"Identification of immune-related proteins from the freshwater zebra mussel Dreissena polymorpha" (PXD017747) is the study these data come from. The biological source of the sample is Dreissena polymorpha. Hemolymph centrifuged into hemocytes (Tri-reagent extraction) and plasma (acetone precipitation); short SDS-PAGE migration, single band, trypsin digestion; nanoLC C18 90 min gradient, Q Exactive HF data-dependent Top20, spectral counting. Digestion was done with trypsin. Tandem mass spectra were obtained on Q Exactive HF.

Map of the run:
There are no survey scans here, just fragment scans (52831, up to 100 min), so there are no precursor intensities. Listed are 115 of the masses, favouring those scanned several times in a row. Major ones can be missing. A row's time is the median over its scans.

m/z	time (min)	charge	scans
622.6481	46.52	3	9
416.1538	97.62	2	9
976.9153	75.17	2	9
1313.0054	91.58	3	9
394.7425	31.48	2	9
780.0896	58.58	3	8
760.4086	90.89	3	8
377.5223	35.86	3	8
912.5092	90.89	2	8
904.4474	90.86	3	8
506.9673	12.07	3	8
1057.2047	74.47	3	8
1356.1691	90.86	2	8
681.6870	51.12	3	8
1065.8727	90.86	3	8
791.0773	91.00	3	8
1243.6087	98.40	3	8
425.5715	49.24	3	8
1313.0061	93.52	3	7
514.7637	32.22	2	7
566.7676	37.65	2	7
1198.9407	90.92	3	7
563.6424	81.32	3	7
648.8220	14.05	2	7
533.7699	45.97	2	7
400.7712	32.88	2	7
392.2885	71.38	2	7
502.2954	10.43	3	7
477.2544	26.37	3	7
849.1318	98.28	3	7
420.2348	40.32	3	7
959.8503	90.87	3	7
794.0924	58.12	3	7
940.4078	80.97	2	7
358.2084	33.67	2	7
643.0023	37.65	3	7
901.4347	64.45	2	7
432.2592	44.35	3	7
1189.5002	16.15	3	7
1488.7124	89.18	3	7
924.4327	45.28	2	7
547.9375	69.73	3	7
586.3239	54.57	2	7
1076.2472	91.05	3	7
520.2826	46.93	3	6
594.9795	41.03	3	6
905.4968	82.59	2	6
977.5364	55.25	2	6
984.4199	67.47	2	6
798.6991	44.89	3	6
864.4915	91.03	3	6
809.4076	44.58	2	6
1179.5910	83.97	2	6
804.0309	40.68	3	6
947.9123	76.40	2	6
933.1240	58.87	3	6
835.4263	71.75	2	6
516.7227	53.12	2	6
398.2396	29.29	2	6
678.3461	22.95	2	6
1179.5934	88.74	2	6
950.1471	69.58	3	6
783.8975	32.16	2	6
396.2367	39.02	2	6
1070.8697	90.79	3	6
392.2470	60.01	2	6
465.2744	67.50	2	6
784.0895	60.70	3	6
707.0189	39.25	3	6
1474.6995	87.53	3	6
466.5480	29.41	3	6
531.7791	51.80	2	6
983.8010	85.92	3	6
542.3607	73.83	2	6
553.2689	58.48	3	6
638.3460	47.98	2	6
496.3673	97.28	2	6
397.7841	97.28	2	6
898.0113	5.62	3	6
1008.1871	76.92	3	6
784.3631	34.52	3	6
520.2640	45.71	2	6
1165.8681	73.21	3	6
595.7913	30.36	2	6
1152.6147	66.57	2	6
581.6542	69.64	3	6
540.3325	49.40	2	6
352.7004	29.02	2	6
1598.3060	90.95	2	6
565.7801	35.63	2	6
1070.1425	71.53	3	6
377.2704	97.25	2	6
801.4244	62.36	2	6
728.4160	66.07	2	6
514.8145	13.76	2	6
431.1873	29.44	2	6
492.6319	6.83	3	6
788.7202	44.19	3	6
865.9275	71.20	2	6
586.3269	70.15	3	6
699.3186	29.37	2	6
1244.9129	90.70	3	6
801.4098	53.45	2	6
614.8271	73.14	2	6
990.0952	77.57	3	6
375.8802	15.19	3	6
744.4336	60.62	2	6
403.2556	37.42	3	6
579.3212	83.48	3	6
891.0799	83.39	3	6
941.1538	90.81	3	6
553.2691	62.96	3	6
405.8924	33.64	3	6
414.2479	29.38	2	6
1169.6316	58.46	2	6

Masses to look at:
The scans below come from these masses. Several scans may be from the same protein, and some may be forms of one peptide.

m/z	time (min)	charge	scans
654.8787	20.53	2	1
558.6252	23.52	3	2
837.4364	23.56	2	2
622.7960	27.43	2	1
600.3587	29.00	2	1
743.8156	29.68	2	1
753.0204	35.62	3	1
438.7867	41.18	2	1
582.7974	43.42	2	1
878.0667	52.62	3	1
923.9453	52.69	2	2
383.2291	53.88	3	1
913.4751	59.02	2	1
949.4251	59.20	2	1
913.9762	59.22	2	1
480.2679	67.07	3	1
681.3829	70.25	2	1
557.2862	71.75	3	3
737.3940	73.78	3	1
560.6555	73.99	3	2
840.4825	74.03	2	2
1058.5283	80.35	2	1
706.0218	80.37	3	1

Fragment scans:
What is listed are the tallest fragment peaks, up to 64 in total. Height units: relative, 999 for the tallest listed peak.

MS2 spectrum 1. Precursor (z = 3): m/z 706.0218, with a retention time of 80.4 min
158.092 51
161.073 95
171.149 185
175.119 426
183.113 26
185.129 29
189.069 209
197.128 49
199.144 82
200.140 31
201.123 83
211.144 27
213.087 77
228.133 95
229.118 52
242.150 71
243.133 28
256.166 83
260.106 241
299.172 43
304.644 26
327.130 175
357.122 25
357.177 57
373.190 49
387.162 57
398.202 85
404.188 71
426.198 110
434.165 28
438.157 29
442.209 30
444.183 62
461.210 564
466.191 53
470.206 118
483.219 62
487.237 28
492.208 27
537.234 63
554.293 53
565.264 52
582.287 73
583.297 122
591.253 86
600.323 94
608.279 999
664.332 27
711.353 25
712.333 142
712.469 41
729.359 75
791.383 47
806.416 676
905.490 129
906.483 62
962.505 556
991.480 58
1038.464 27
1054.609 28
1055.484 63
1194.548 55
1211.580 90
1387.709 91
Best match: [Carbamidomethyl]-MALNLEPDNVGVVVFGNDR
Estimated confidence: 0.50
Not ruled out: M[Carbamidomethyl]ALNLEPDNVGVVVFGNDR, 0.40
These differ only in where the modification sits.
Assigned peaks under the best match: y1-NH3 at 158.09, a1 at 161.07, internal-VV-CO at 171.15, y1 at 175.12, internal-AL at 185.13, b1 at 189.07, internal-VV at 199.14, internal-LN-CO at 200.14, internal-PD at 213.09, internal-LN at 228.13, internal-LE at 243.13, internal-VGV at 256.17, b2 at 260.11, internal-ALN at 299.17, y5(2+) at 304.64, internal-PDN at 327.13, internal-NLE at 357.18, b3 at 373.19, y3-NH3 at 387.16, y3 at 404.19, internal-PDNV at 426.20, internal-FGND at 434.17, y4-NH3 at 444.18, y4 at 461.21, b4-NH3 at 470.21, internal-PDNVG at 483.22, b4 at 487.24, internal-PDNVGV at 582.29, b5-NH3 at 583.30, y5-NH3 at 591.25, b5 at 600.32, y5 at 608.28, b6-H2O at 711.35, b6-NH3 at 712.33, b6 at 729.36, y7 at 806.42, y8 at 905.49, y9 at 962.51, b9-NH3 at 1038.46, b9 at 1055.48, b11-NH3 at 1194.55, b11 at 1211.58, y13 at 1387.71

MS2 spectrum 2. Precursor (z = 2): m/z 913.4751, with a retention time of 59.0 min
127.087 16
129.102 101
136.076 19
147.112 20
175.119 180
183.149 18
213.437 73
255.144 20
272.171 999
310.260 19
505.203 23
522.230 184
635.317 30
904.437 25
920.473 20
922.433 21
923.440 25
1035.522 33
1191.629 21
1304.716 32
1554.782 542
Best match: RSYDIPPPALELSDPR
Estimated confidence: 0.90
Not ruled out: n/a
Assigned peaks: Imm-Y at 136.08, y1 at 175.12, y2-NH3 at 255.14, y2 at 272.17, b4-NH3 at 505.20, b4 at 522.23, b5 at 635.32, y11 at 1191.63, y12 at 1304.72, b14 at 1554.78

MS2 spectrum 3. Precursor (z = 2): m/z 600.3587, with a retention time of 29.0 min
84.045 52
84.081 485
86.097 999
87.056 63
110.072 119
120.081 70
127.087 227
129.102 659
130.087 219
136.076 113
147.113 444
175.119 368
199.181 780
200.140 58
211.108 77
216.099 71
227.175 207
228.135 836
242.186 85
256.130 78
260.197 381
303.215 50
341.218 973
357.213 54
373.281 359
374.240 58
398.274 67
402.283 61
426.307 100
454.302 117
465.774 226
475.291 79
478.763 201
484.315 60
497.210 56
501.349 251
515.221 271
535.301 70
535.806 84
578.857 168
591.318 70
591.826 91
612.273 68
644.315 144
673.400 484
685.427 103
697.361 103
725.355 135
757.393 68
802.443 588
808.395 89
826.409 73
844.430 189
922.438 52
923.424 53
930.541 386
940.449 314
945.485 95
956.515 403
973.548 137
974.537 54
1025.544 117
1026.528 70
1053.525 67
Best match: LIK[Carbamyl]EGDVVKR
Estimated confidence: 0.80
Not ruled out: [Carbamyl]-LIKEGDVVKR, 0.05
These differ only in where the modification sits.
Assigned peaks under the best match: Imm-E-H2O at 84.05, Imm-K-NH3 at 84.08, Imm-L/I at 86.10, y1 at 175.12, a2 at 199.18, b2 at 227.18, y2 at 303.22, b3 at 398.27, y3 at 402.28, y8-NH3(2+) at 478.76, y4 at 501.35, y9-NH3(2+) at 535.30, y9-NH3(2+)+i at 535.81, y6 at 673.40, y7 at 802.44, y8-NH3 at 956.52, y8 at 973.55

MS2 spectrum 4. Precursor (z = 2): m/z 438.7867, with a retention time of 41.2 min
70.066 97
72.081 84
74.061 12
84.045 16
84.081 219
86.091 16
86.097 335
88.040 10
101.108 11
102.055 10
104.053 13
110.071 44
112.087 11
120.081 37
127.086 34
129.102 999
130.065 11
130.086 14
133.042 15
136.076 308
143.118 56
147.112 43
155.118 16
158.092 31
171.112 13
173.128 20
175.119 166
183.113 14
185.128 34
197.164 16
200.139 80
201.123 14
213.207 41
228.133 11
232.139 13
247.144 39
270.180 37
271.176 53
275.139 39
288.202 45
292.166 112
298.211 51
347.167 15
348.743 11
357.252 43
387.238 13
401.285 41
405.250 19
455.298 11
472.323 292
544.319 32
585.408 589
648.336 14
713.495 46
Best match: YKIALIR
Estimated confidence: 0.95
Not ruled out: n/a
Assigned peaks: Imm-K-NH3 at 84.08, Imm-L/I at 86.10, Imm-K at 101.11, Imm-R-NH3 at 112.09, Imm-Y at 136.08, y1-NH3 at 158.09, y1 at 175.12, internal-IA at 185.13, y2-NH3 at 271.18, b2-NH3 at 275.14, y2 at 288.20, b2 at 292.17, internal-IAL at 298.21, y6-NH3(2+) at 348.74, y6(2+) at 357.25, b3-H2O at 387.24, y3 at 401.29, b3 at 405.25, y4-NH3 at 455.30, y4 at 472.32, y5 at 585.41, y6 at 713.50

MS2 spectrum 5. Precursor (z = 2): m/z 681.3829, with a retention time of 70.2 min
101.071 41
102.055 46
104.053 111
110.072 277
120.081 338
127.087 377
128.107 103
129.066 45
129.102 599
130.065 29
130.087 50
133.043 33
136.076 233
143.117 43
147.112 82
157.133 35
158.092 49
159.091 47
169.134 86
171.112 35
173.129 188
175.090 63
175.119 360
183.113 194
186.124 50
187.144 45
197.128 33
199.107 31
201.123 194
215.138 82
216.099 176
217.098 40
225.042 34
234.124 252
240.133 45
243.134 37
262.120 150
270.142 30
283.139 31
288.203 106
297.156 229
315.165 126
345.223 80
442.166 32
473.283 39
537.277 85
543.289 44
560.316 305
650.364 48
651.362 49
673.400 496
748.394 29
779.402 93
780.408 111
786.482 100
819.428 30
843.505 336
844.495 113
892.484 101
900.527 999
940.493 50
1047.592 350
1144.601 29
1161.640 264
Best match: VTNFGGILSQGLR
Estimated confidence: 0.99
Not ruled out: n/a
Assigned peaks: Imm-Q at 101.07, Imm-F at 120.08, internal-GI-CO at 143.12, y1-NH3 at 158.09, internal-GI at 171.11, a2 at 173.13, y1 at 175.12, b2-H2O at 183.11, b2 at 201.12, internal-TN at 216.10, internal-NF-CO at 234.12, internal-NF at 262.12, y2 at 288.20, b3-H2O at 297.16, b3 at 315.17, y3 at 345.22, y4 at 473.28, y5-NH3 at 543.29, y5 at 560.32, y6 at 673.40, y7 at 786.48, y8 at 843.51, y9 at 900.53, y10 at 1047.59, y11-NH3 at 1144.60, y11 at 1161.64

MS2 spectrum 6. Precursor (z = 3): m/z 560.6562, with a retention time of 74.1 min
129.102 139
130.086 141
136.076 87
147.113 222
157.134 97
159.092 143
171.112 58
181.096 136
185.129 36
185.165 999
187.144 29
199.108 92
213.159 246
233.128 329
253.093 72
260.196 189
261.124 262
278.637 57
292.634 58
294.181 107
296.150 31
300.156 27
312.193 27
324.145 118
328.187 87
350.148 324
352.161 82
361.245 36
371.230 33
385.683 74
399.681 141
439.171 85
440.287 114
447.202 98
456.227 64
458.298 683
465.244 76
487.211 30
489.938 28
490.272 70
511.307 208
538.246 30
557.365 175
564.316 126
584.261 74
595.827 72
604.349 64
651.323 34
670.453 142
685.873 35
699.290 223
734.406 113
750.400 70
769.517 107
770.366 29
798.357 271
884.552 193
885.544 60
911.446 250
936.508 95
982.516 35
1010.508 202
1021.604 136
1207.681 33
Best match: VLPYWHDVIVPTIK
Estimated confidence: 0.99
Not ruled out: n/a
Assigned peaks: y1-H2O at 129.10, y1-NH3 at 130.09, Imm-Y at 136.08, y1 at 147.11, Imm-W at 159.09, internal-PT-CO at 171.11, internal-PT-H2O at 181.10, a2 at 185.17, internal-PT at 199.11, b2 at 213.16, internal-PY-CO at 233.13, internal-HD at 253.09, y2 at 260.20, internal-PY at 261.12, internal-PTI-H2O at 294.18, internal-WH-CO at 296.15, internal-PTI at 312.19, internal-WH at 324.15, internal-DVI at 328.19, internal-YW at 350.15, internal-HDV at 352.16, y3 at 361.25, internal-WHD at 439.17, y4-H2O at 440.29, internal-PYW at 447.20, b7(2+) at 456.23, y4 at 458.30, internal-HDVI at 465.24, internal-YWH at 487.21, y12(3+) at 489.94, y9(2+) at 511.31, y5 at 557.37, internal-PYWH at 584.26, y10-NH3(2+) at 595.83, y10(2+) at 604.35, y6 at 670.45, y11(2+) at 685.87, internal-PYWHD at 699.29, y12(2+) at 734.41, y7 at 769.52, internal-PYWHDV at 798.36, y8 at 884.55, b7 at 911.45, a8 at 982.52, b8 at 1010.51, y9 at 1021.60, y10 at 1207.68

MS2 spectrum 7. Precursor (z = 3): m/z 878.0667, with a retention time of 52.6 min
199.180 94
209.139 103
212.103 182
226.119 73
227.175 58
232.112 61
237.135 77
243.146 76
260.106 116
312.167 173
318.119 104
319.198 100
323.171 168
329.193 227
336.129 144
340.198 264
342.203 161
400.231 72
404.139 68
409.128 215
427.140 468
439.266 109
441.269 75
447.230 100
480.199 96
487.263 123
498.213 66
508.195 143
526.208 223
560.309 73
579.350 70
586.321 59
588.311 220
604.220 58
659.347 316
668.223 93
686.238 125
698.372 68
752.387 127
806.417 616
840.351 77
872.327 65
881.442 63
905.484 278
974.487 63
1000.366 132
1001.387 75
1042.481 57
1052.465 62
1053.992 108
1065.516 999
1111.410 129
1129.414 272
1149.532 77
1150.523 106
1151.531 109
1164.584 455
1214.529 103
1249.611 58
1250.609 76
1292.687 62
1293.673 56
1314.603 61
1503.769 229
Best match: EC[Carbamidomethyl]HVC[Carbamidomethyl]WGAEPNKVC[Carbamidomethyl]VFATSAPGR
Estimated confidence: 0.99
Not ruled out: n/a
Assigned peaks: internal-HV-CO at 209.14, internal-PN at 212.10, internal-APG at 226.12, internal-VC[Carbamidomethyl]-CO at 232.11, internal-HV at 237.14, internal-NK at 243.15, internal-VC[Carbamidomethyl] at 260.11, y3-NH3 at 312.17, y3 at 329.19, internal-PNK at 340.20, y4 at 400.23, internal-C[Carbamidomethyl]WG at 404.14, b3-H2O at 409.13, b3 at 427.14, internal-PNKV at 439.27, y5 at 487.26, a4 at 498.21, b4-H2O at 508.20, b4 at 526.21, y6 at 588.31, y7 at 659.35, b5-H2O at 668.22, b5 at 686.24, y14(2+) at 752.39, y8 at 806.42, y9 at 905.48, y19(2+) at 1053.99, y10 at 1065.52, b9-H2O at 1111.41, b9 at 1129.41, y11 at 1164.58, y12 at 1292.69, y14 at 1503.77

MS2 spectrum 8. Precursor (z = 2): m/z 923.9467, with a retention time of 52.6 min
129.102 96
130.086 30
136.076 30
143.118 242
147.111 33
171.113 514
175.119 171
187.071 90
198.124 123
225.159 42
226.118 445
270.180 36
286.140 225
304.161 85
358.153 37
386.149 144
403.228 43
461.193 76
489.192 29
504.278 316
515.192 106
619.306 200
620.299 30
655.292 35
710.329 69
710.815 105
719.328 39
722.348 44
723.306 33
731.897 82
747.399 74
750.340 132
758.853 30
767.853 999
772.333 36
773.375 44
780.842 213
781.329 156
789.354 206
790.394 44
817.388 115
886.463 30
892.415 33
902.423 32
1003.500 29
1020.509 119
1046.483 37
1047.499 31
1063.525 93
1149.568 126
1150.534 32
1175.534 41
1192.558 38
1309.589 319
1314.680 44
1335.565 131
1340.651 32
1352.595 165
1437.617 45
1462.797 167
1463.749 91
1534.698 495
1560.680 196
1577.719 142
Best match: unknown

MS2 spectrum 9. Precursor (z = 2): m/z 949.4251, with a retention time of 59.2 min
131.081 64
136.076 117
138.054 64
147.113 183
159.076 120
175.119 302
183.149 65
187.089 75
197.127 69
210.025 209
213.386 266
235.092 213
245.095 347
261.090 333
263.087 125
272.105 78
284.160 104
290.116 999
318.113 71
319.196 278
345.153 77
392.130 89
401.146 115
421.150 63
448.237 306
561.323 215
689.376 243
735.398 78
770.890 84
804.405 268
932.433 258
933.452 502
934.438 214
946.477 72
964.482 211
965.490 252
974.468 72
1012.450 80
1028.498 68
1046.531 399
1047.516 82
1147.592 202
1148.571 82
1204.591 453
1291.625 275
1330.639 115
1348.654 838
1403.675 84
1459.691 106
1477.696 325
Best match: SAMMEGSGTLEDQLEATK
Estimated confidence: 0.90
Not ruled out: n/a
Assigned peaks: a2 at 131.08, y1 at 147.11, b2 at 159.08, internal-MM-CO at 235.09, internal-ME at 261.09, internal-MM at 263.09, b3-H2O at 272.11, b3 at 290.12, internal-MEG at 318.11, y3 at 319.20, internal-MME at 392.13, b4 at 421.15, y4 at 448.24, y5 at 561.32, y6 at 689.38, y7 at 804.41, y8 at 933.45, y9 at 1046.53, y10 at 1147.59, y11 at 1204.59, y12 at 1291.63, y13-H2O at 1330.64, y13 at 1348.65, y14-H2O at 1459.69, y14 at 1477.70

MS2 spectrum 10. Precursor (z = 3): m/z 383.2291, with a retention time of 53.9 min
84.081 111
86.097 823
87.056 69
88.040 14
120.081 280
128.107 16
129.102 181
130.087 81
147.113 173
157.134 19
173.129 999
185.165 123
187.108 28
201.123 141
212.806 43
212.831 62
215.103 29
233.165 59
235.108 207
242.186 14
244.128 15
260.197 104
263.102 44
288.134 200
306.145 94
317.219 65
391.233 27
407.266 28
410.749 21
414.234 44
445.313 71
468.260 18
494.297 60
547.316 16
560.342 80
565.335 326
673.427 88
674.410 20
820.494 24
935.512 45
Best match: IVDFLDKGIK
Estimated confidence: 0.99
Not ruled out: n/a
Assigned peaks: Imm-K-NH3 at 84.08, Imm-L/I at 86.10, Imm-D at 88.04, Imm-F at 120.08, y1-H2O at 129.10, y1-NH3 at 130.09, y1 at 147.11, a2 at 185.17, internal-VD-CO at 187.11, internal-VD at 215.10, internal-DF-CO at 235.11, y2-H2O at 242.19, internal-DK at 244.13, y2 at 260.20, internal-DF at 263.10, y3 at 317.22, y7(2+) at 410.75, internal-LDKG at 414.23, y4 at 445.31, y8(2+) at 468.26, y5 at 560.34, y6 at 673.43, y7 at 820.49, y8 at 935.51

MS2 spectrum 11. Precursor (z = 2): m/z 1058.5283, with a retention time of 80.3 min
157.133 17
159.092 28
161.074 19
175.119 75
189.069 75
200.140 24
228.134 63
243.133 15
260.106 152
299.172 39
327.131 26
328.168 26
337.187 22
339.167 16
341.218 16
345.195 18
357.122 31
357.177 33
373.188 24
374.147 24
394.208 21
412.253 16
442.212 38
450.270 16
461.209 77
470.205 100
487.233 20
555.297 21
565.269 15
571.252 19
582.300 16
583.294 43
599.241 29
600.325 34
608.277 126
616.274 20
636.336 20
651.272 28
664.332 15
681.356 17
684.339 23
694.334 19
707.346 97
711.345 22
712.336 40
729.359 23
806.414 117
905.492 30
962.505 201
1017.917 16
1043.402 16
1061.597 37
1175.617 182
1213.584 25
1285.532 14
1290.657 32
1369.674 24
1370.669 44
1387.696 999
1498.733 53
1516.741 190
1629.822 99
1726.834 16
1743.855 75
Best match: M[Carbamidomethyl]ALNLEPDNVGVVVFGNDR
Estimated confidence: 0.75
Not ruled out: [Carbamidomethyl]-MALNLEPDNVGVVVFGNDR, 0.10
These differ only in where the modification sits.
Assigned peaks under the best match: a1 at 161.07, y1 at 175.12, internal-LN-CO at 200.14, internal-LN at 228.13, internal-LE at 243.13, b2 at 260.11, internal-ALN at 299.17, internal-PDN at 327.13, internal-NLE-H2O at 339.17, internal-LNL at 341.22, a3 at 345.20, internal-NLE at 357.18, b3 at 373.19, internal-ALNL at 412.25, y4 at 461.21, b4-NH3 at 470.21, b4 at 487.23, b5-H2O at 582.30, b5-NH3 at 583.29, y5 at 608.28, y6 at 707.35, b6-H2O at 711.35, b6-NH3 at 712.34, b6 at 729.36, y7 at 806.41, y8 at 905.49, y9 at 962.51, y11 at 1175.62, y13-H2O at 1369.67, y13-NH3 at 1370.67, y13 at 1387.70, y14-H2O at 1498.73, y14 at 1516.74, y15 at 1629.82, y16-NH3 at 1726.83, y16 at 1743.86

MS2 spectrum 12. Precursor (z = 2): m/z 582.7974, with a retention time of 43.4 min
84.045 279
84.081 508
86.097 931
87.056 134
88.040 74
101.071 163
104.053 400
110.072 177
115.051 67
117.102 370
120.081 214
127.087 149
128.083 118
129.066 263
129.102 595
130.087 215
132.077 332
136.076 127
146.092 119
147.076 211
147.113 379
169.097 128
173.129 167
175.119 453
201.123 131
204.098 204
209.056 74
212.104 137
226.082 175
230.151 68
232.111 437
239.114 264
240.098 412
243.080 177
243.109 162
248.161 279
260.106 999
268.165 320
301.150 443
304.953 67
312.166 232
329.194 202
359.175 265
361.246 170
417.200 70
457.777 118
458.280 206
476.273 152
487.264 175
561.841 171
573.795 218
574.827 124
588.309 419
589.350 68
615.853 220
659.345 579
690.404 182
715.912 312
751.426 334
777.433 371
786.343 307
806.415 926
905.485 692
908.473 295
Against scan 7, this peptide measures about 1467.60 Da lighter. The peaks in common include that scan's y3, y5, y6, y7, y8 and y9.
Best match: VC[Carbamidomethyl]VFATSAPGR
Estimated confidence: 0.99
Not ruled out: n/a
Assigned peaks: Imm-F at 120.08, y1 at 175.12, a2 at 232.11, b2 at 260.11, y3-NH3 at 312.17, y3 at 329.19, b3 at 359.18, y5 at 487.26, precursor-H2O(2+) at 573.80, y6 at 588.31, y7 at 659.35, y8 at 806.42, y9 at 905.49

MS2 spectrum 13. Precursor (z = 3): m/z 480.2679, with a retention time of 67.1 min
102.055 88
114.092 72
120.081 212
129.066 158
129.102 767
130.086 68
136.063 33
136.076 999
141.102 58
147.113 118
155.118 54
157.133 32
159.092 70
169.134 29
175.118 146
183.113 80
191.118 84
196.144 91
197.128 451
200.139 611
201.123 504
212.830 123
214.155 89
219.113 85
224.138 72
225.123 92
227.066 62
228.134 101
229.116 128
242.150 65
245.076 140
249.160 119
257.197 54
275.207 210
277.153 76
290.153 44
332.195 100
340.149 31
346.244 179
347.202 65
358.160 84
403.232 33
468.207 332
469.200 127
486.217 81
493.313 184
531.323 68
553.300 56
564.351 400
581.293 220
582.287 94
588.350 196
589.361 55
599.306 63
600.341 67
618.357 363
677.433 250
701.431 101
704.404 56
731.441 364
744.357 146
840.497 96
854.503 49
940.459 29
Best match: QIEDLYLAFAKK
Estimated confidence: 0.99
Not ruled out: n/a
Assigned peaks: Imm-E at 102.06, Imm-F at 120.08, y1-H2O at 129.10, y1-NH3 at 130.09, Imm-Y at 136.08, y1 at 147.11, internal-AF-CO at 191.12, internal-AK at 200.14, internal-DL-CO at 201.12, a2 at 214.16, internal-AF at 219.11, b2-H2O at 224.14, b2-NH3 at 225.12, internal-ED-H2O at 227.07, internal-DL at 229.12, b2 at 242.15, internal-ED at 245.08, internal-LY-CO at 249.16, y2-H2O at 257.20, y2 at 275.21, internal-LY at 277.15, internal-LAF at 332.20, internal-IED-H2O at 340.15, y3 at 346.24, internal-IED at 358.16, internal-LAFA at 403.23, b4-H2O at 468.21, b4 at 486.22, y4 at 493.31, y5 at 564.35, b5-H2O at 581.29, b5 at 599.31, y6 at 677.43, b6-H2O at 744.36, y7 at 840.50

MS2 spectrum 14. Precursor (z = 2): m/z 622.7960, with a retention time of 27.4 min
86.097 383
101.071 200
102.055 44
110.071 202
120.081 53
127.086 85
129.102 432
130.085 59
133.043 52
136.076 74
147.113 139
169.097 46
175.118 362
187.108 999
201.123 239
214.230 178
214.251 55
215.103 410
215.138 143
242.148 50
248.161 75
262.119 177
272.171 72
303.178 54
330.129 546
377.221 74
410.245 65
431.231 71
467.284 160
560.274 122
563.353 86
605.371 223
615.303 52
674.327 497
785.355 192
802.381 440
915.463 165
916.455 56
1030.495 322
Best match: DVDLQNEQQR
Estimated confidence: 0.99
Not ruled out: n/a
Assigned peaks: Imm-L/I at 86.10, Imm-Q at 101.07, Imm-E at 102.06, y1 at 175.12, a2 at 187.11, b2 at 215.10, internal-LQ at 242.15, y2 at 303.18, b3 at 330.13, y3 at 431.23, y4 at 560.27, y5 at 674.33, y6-NH3 at 785.36, y6 at 802.38, y7 at 915.46, y8 at 1030.50

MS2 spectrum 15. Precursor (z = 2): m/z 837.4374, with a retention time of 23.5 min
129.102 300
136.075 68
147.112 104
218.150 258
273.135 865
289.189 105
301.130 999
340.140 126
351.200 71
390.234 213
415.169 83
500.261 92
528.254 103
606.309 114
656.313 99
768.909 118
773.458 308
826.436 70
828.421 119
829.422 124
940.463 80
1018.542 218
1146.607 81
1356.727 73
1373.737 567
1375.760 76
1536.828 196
Best match: HYGGLQGLNKSETAAK
Estimated confidence: 0.99
Not ruled out: n/a
Assigned peaks: y1-H2O at 129.10, Imm-Y at 136.08, y1 at 147.11, y2 at 218.15, a2 at 273.14, y3 at 289.19, b2 at 301.13, b3-H2O at 340.14, y4 at 390.23, b4 at 415.17, a5 at 500.26, b5 at 528.25, y6 at 606.31, b6 at 656.31, y15(2+) at 768.91, precursor-H2O(2+) at 828.42, b9 at 940.46, y10 at 1018.54, y11 at 1146.61, y14-NH3 at 1356.73, y14 at 1373.74, y15 at 1536.83

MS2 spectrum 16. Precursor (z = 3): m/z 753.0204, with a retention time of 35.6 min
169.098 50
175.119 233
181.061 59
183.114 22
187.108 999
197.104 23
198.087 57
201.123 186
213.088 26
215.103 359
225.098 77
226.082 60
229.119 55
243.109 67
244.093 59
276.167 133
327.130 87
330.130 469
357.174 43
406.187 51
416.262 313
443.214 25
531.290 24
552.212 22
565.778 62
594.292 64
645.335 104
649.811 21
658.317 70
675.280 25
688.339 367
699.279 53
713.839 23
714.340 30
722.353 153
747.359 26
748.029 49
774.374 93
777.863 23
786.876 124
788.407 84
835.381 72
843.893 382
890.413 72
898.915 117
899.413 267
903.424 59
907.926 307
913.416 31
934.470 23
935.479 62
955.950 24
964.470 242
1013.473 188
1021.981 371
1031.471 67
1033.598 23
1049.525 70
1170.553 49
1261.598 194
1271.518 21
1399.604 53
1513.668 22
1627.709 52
Against scan 14, this peptide measures about 1012.46 Da heavier. Shared peaks include scan 14's b2, b3 and y1.
Best match: DVDLQNEQQRQEENDQLR
Estimated confidence: 0.99
Not ruled out: n/a
Assigned peaks: y1 at 175.12, a2 at 187.11, internal-DL-CO at 201.12, b2 at 215.10, internal-NE-H2O at 226.08, internal-DL at 229.12, internal-QN at 243.11, internal-NE at 244.09, b3 at 330.13, y3 at 416.26, b4 at 443.21, y4 at 531.29, y9(2+) at 594.29, y5 at 645.34, y10-NH3(2+) at 649.81, y10(2+) at 658.32, y11-NH3(2+) at 713.84, y11-NH3(2+)+i at 714.34, y11(2+) at 722.35, y6 at 774.37, y12-H2O(2+) at 777.86, y12(2+) at 786.88, y13-NH3(2+) at 835.38, y13(2+) at 843.89, y14-H2O(2+) at 898.92, y14-NH3(2+) at 899.41, y7 at 903.42, y14(2+) at 907.93, y15-NH3(2+) at 955.95, y15(2+) at 964.47, y8-H2O at 1013.47, y16(2+) at 1021.98, y8 at 1031.47, y9-NH3 at 1170.55

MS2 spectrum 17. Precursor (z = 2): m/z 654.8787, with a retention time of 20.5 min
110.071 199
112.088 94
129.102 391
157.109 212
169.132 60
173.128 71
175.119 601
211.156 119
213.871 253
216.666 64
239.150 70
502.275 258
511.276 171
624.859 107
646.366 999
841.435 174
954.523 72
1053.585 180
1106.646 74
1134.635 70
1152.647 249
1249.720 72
Best match: RVVISAHGNSLR
Estimated confidence: 0.99
Not ruled out: n/a
Assigned peaks: Imm-H at 110.07, Imm-R-NH3 at 112.09, y1-H2O at 157.11, y1 at 175.12, b2-NH3 at 239.15, b10-H2O(2+) at 502.28, b10(2+) at 511.28, precursor-NH3(2+) at 646.37, y8 at 841.44, y9 at 954.52, y10 at 1053.59, a11 at 1106.65, b11 at 1134.64, y11 at 1152.65

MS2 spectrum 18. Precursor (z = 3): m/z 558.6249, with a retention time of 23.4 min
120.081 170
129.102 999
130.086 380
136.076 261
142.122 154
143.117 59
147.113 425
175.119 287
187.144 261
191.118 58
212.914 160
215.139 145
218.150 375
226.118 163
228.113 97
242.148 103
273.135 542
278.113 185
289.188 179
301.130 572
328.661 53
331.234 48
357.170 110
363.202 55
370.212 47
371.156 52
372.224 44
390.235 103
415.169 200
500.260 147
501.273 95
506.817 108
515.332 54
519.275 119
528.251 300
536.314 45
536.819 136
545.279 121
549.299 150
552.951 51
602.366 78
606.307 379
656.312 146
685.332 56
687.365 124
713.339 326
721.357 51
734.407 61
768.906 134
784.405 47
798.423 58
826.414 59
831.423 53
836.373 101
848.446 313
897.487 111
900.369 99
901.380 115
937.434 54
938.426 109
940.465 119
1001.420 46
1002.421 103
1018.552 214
Same neutral mass as scan 15, at another charge and at about the same time. Recurring here: scan 15's b9, y1, y2, y3, y4, y6, y10 and y15(2+).
Best match: HYGGLQGLNKSETAAK
Estimated confidence: 0.99
Not ruled out: n/a
Assigned peaks: y1-H2O at 129.10, y1-NH3 at 130.09, Imm-Y at 136.08, y1 at 147.11, y2 at 218.15, internal-LQ at 242.15, a2 at 273.14, internal-YGG at 278.11, y3 at 289.19, b2 at 301.13, b6(2+) at 328.66, b7(2+) at 357.17, y4-H2O at 372.22, y4 at 390.24, b4 at 415.17, a5 at 500.26, y5-H2O at 501.27, y5 at 519.28, b5 at 528.25, precursor-NH3(3+) at 552.95, y6 at 606.31, b6 at 656.31, y14(2+) at 687.37, b7 at 713.34, y7 at 734.41, y15(2+) at 768.91, a8 at 798.42, b8 at 826.41, y8-NH3 at 831.42, y8 at 848.45, b9 at 940.47, y10 at 1018.55

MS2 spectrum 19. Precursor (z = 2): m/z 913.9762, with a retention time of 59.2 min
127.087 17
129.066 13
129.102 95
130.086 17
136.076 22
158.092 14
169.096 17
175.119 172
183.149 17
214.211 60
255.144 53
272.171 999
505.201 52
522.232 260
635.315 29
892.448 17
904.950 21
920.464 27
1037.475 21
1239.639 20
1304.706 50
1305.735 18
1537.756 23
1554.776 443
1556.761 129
Best match: RSYDIPPPALELSDPR picked at isotope +1
Estimated confidence: 0.90
Not ruled out: n/a
Assigned peaks: Imm-Y at 136.08, y1-NH3 at 158.09, internal-PA at 169.10, y1 at 175.12, y2-NH3 at 255.14, y2 at 272.17, b4-NH3 at 505.20, b4 at 522.23, b5 at 635.32, precursor-NH3(2+) at 904.95, b11 at 1239.64, y12 at 1304.71, b14-NH3 at 1537.76, b14 at 1554.78

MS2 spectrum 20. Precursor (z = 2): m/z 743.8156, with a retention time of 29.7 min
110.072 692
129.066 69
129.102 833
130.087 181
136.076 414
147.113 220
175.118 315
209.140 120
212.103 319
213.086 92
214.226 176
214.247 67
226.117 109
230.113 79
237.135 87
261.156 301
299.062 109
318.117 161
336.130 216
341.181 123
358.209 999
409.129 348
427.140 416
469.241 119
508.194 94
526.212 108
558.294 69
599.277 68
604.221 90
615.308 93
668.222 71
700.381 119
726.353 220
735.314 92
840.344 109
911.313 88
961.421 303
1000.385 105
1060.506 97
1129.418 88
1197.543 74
Against scan 7, the neutral mass is about 1145.56 Da lighter. Recurring here: that scan's b3, b4 and b9. Shifted by that mass: scan 7's y14 to 358.21 (y3 here).
Best match: EC[Carbamidomethyl]HVC[Carbamidomethyl]WGAEPNK
Estimated confidence: 0.99
Not ruled out: n/a
Assigned peaks: Imm-H at 110.07, internal-GA at 129.07, y1-H2O at 129.10, y1-NH3 at 130.09, y1 at 147.11, internal-HV-CO at 209.14, internal-PN at 212.10, internal-HV at 237.14, y2 at 261.16, y3-NH3 at 341.18, y3 at 358.21, b3-H2O at 409.13, b3 at 427.14, y4-H2O at 469.24, b4-H2O at 508.19, b4 at 526.21, y5 at 558.29, y10(2+) at 599.28, y6 at 615.31, b5-H2O at 668.22, y8 at 961.42, b8 at 1000.39, b9 at 1129.42, y10 at 1197.54

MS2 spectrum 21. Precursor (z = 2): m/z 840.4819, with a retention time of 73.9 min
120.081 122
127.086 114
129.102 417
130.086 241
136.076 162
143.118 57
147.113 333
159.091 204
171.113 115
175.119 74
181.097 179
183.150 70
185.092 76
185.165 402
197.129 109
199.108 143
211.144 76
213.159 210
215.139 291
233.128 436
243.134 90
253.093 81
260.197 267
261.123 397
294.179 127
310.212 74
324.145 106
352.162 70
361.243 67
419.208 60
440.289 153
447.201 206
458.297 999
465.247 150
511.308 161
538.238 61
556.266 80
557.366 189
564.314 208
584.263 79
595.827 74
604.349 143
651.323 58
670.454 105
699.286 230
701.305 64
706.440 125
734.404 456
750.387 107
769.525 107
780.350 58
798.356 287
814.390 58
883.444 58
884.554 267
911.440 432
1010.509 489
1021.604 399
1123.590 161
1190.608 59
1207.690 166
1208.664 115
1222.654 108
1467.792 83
Same neutral mass as scan 6, in a different charge state and at about the same time. The peaks in common include that scan's y6, y7, y8, y9, y9(2+), y10, y10(2+) and y12(2+).
Best match: VLPYWHDVIVPTIK
Estimated confidence: 0.99
Not ruled out: n/a
Assigned peaks: y1-H2O at 129.10, y1-NH3 at 130.09, Imm-Y at 136.08, y1 at 147.11, Imm-W at 159.09, internal-PT-CO at 171.11, internal-PT-H2O at 181.10, internal-LP-CO at 183.15, a2 at 185.17, internal-VP at 197.13, internal-PT at 199.11, internal-LP at 211.14, b2 at 213.16, internal-TI at 215.14, internal-PY-CO at 233.13, internal-HD at 253.09, y2 at 260.20, internal-PY at 261.12, b3 at 310.21, internal-WH at 324.15, internal-HDV at 352.16, y3 at 361.24, y4-H2O at 440.29, internal-PYW at 447.20, y4 at 458.30, internal-HDVI at 465.25, y9(2+) at 511.31, internal-WHDV at 538.24, y5 at 557.37, internal-PYWH at 584.26, y10-NH3(2+) at 595.83, y10(2+) at 604.35, y6 at 670.45, internal-PYWHD at 699.29, y12(2+) at 734.40, y7 at 769.53, internal-PYWHDV at 798.36, a7 at 883.44, y8 at 884.55, b7 at 911.44, b8 at 1010.51, y9 at 1021.60, b9 at 1123.59, y10 at 1207.69, b10 at 1222.65, y12 at 1467.79

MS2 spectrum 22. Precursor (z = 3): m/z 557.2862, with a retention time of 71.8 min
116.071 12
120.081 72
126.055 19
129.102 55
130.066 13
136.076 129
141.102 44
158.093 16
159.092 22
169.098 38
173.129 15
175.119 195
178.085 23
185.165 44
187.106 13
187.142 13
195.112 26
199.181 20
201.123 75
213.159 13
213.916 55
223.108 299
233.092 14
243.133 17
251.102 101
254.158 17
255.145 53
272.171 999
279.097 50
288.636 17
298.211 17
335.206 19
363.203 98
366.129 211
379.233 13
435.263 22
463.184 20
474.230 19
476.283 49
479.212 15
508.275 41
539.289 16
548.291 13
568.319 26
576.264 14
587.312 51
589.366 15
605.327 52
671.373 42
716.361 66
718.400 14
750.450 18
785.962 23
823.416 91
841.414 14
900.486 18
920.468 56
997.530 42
Compared with scan 2, the neutral mass is about 156.10 Da lighter. Shared peaks include that scan's y1 and y2. Shifted by that mass: scan 2's b4 to 366.13 (b3 here), b5 to 479.21 (b4 here).
Best match: SYDIPPPALELSDPR
Estimated confidence: 0.99
Not ruled out: n/a
Assigned peaks: Imm-Y at 136.08, internal-PA-CO at 141.10, y1-NH3 at 158.09, internal-PA at 169.10, internal-LS-CO at 173.13, y1 at 175.12, internal-PP at 195.11, internal-LS at 201.12, a2 at 223.11, b2-H2O at 233.09, internal-LE at 243.13, b2 at 251.10, y2-H2O at 254.16, y2-NH3 at 255.15, y2 at 272.17, internal-YD at 279.10, internal-PPPA at 363.20, b3 at 366.13, internal-PPAL at 379.23, y4 at 474.23, internal-PPPAL at 476.28, b4 at 479.21, internal-PPALE at 508.28, b5 at 576.26, y5 at 587.31, internal-PPPALE at 605.33, y6 at 716.36, b8 at 841.41, y8 at 900.49, y9 at 997.53

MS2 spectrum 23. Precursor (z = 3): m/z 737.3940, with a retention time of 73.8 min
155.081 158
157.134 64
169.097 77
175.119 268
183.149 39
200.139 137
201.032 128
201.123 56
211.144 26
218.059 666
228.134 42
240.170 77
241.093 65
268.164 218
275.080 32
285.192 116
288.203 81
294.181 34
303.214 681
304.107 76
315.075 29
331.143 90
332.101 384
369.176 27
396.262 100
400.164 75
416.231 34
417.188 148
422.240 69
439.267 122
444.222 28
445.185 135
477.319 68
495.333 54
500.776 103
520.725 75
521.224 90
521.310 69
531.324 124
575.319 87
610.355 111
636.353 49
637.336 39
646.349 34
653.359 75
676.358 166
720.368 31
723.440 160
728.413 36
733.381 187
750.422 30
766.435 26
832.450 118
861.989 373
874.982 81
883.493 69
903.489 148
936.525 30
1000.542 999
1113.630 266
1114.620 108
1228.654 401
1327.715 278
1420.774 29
Best match: GC[Carbamidomethyl]GGIKLLDDHALLTVTRDR
Estimated confidence: 0.50
Not ruled out: n/a
Assigned peaks: y1 at 175.12, b2 at 218.06, internal-GGI at 228.13, b3 at 275.08, a4 at 304.11, b4 at 332.10, a5 at 417.19, y7-NH3(2+) at 422.24, b5 at 445.19, b16(2+) at 832.45, y15-NH3(2+) at 874.98, y15(2+) at 883.49

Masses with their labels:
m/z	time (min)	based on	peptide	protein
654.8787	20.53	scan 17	RVVISAHGNSLR	Phosphoglycerate mutase (A0A9D4ESX3)
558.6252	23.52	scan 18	HYGGLQGLNKSETAAK	Phosphoglycerate mutase (A0A9D4ESX3)
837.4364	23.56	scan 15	HYGGLQGLNKSETAAK	Phosphoglycerate mutase (A0A9D4ESX3)
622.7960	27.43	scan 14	DVDLQNEQQR	SH3 domain-containing protein (A0A9D3XYY4)
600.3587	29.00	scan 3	LIK[Carbamyl]EGDVVKR (site uncertain)	ATPase F1/V1/A1 complex alpha/beta subunit N-terminal domain-containing protein (A0A9D4KHA9)
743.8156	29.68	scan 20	EC[Carbamidomethyl]HVC[Carbamidomethyl]WGAEPNK	Uncharacterized protein (A0A9D4NHY1)
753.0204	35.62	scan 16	DVDLQNEQQRQEENDQLR	SH3 domain-containing protein (A0A9D3XYY4)
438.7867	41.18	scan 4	YKIALIR	Phosphoglycerate mutase (A0A9D4ESX3)
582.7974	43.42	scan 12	VC[Carbamidomethyl]VFATSAPGR	Uncharacterized protein (A0A9D4NHY1)
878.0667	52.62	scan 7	EC[Carbamidomethyl]HVC[Carbamidomethyl]WGAEPNKVC[Carbamidomethyl]VFATSAPGR	Uncharacterized protein (A0A9D4NHY1)
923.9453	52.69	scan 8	no label	-
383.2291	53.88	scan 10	IVDFLDKGIK	Serine hydroxymethyltransferase (A0A9D4RE75)
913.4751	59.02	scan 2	RSYDIPPPALELSDPR	Phosphoglycerate mutase (A0A9D4ESX3)
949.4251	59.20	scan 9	SAMMEGSGTLEDQLEATK	SH3 domain-containing protein (A0A9D3XYY4)
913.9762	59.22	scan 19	RSYDIPPPALELSDPR picked at isotope +1	Phosphoglycerate mutase (A0A9D4ESX3)
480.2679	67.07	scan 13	QIEDLYLAFAKK	SH3 domain-containing protein (A0A9D3XYY4)
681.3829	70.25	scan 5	VTNFGGILSQGLR	Poly [ADP-ribose] polymerase (A0A9D4KS60)
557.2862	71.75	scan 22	SYDIPPPALELSDPR	Phosphoglycerate mutase (A0A9D4ESX3)
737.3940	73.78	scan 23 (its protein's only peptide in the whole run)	GC[Carbamidomethyl]GGIKLLDDHALLTVTRDR (uncertain)	Uncharacterized protein (A0A9D4KVA7), if the peptide is right (rests on one peptide)
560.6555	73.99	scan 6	VLPYWHDVIVPTIK	Phosphoglycerate mutase (A0A9D4ESX3)
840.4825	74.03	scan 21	VLPYWHDVIVPTIK	Phosphoglycerate mutase (A0A9D4ESX3)
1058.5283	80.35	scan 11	M[Carbamidomethyl]ALNLEPDNVGVVVFGNDR (site uncertain)	ATPase F1/V1/A1 complex alpha/beta subunit N-terminal domain-containing protein (A0A9D4KHA9)
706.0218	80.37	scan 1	[Carbamidomethyl]-MALNLEPDNVGVVVFGNDR (site uncertain)	ATPase F1/V1/A1 complex alpha/beta subunit N-terminal domain-containing protein (A0A9D4KHA9)

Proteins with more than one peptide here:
- Scans 1, 3 and 11: 2 peptides of ATPase F1/V1/A1 complex alpha/beta subunit N-terminal domain-containing protein (DPMN_112924, A0A9D4KHA9). These scans cover residues 1-29 of its 68 residues.
- Scans 2, 4, 6, 15, 17, 18, 19, 21 and 22: 6 peptides of Phosphoglycerate mutase (DPMN_164016, A0A9D4ESX3). These scans cover residues 5-11, 92-107, 118-133, 162-175 and 179-190 of its 251 residues.
- Scans 7, 12 and 20: 3 peptides of Uncharacterized protein (DPMN_017991, A0A9D4NHY1). These scans cover residues 65-87 of its 179 residues.
- Scans 9, 13, 14 and 16: 4 peptides of SH3 domain-containing protein (DPMN_194384, A0A9D3XYY4). These scans cover residues 1739-1750, 1841-1858 and 1877-1894 of its 1925 residues.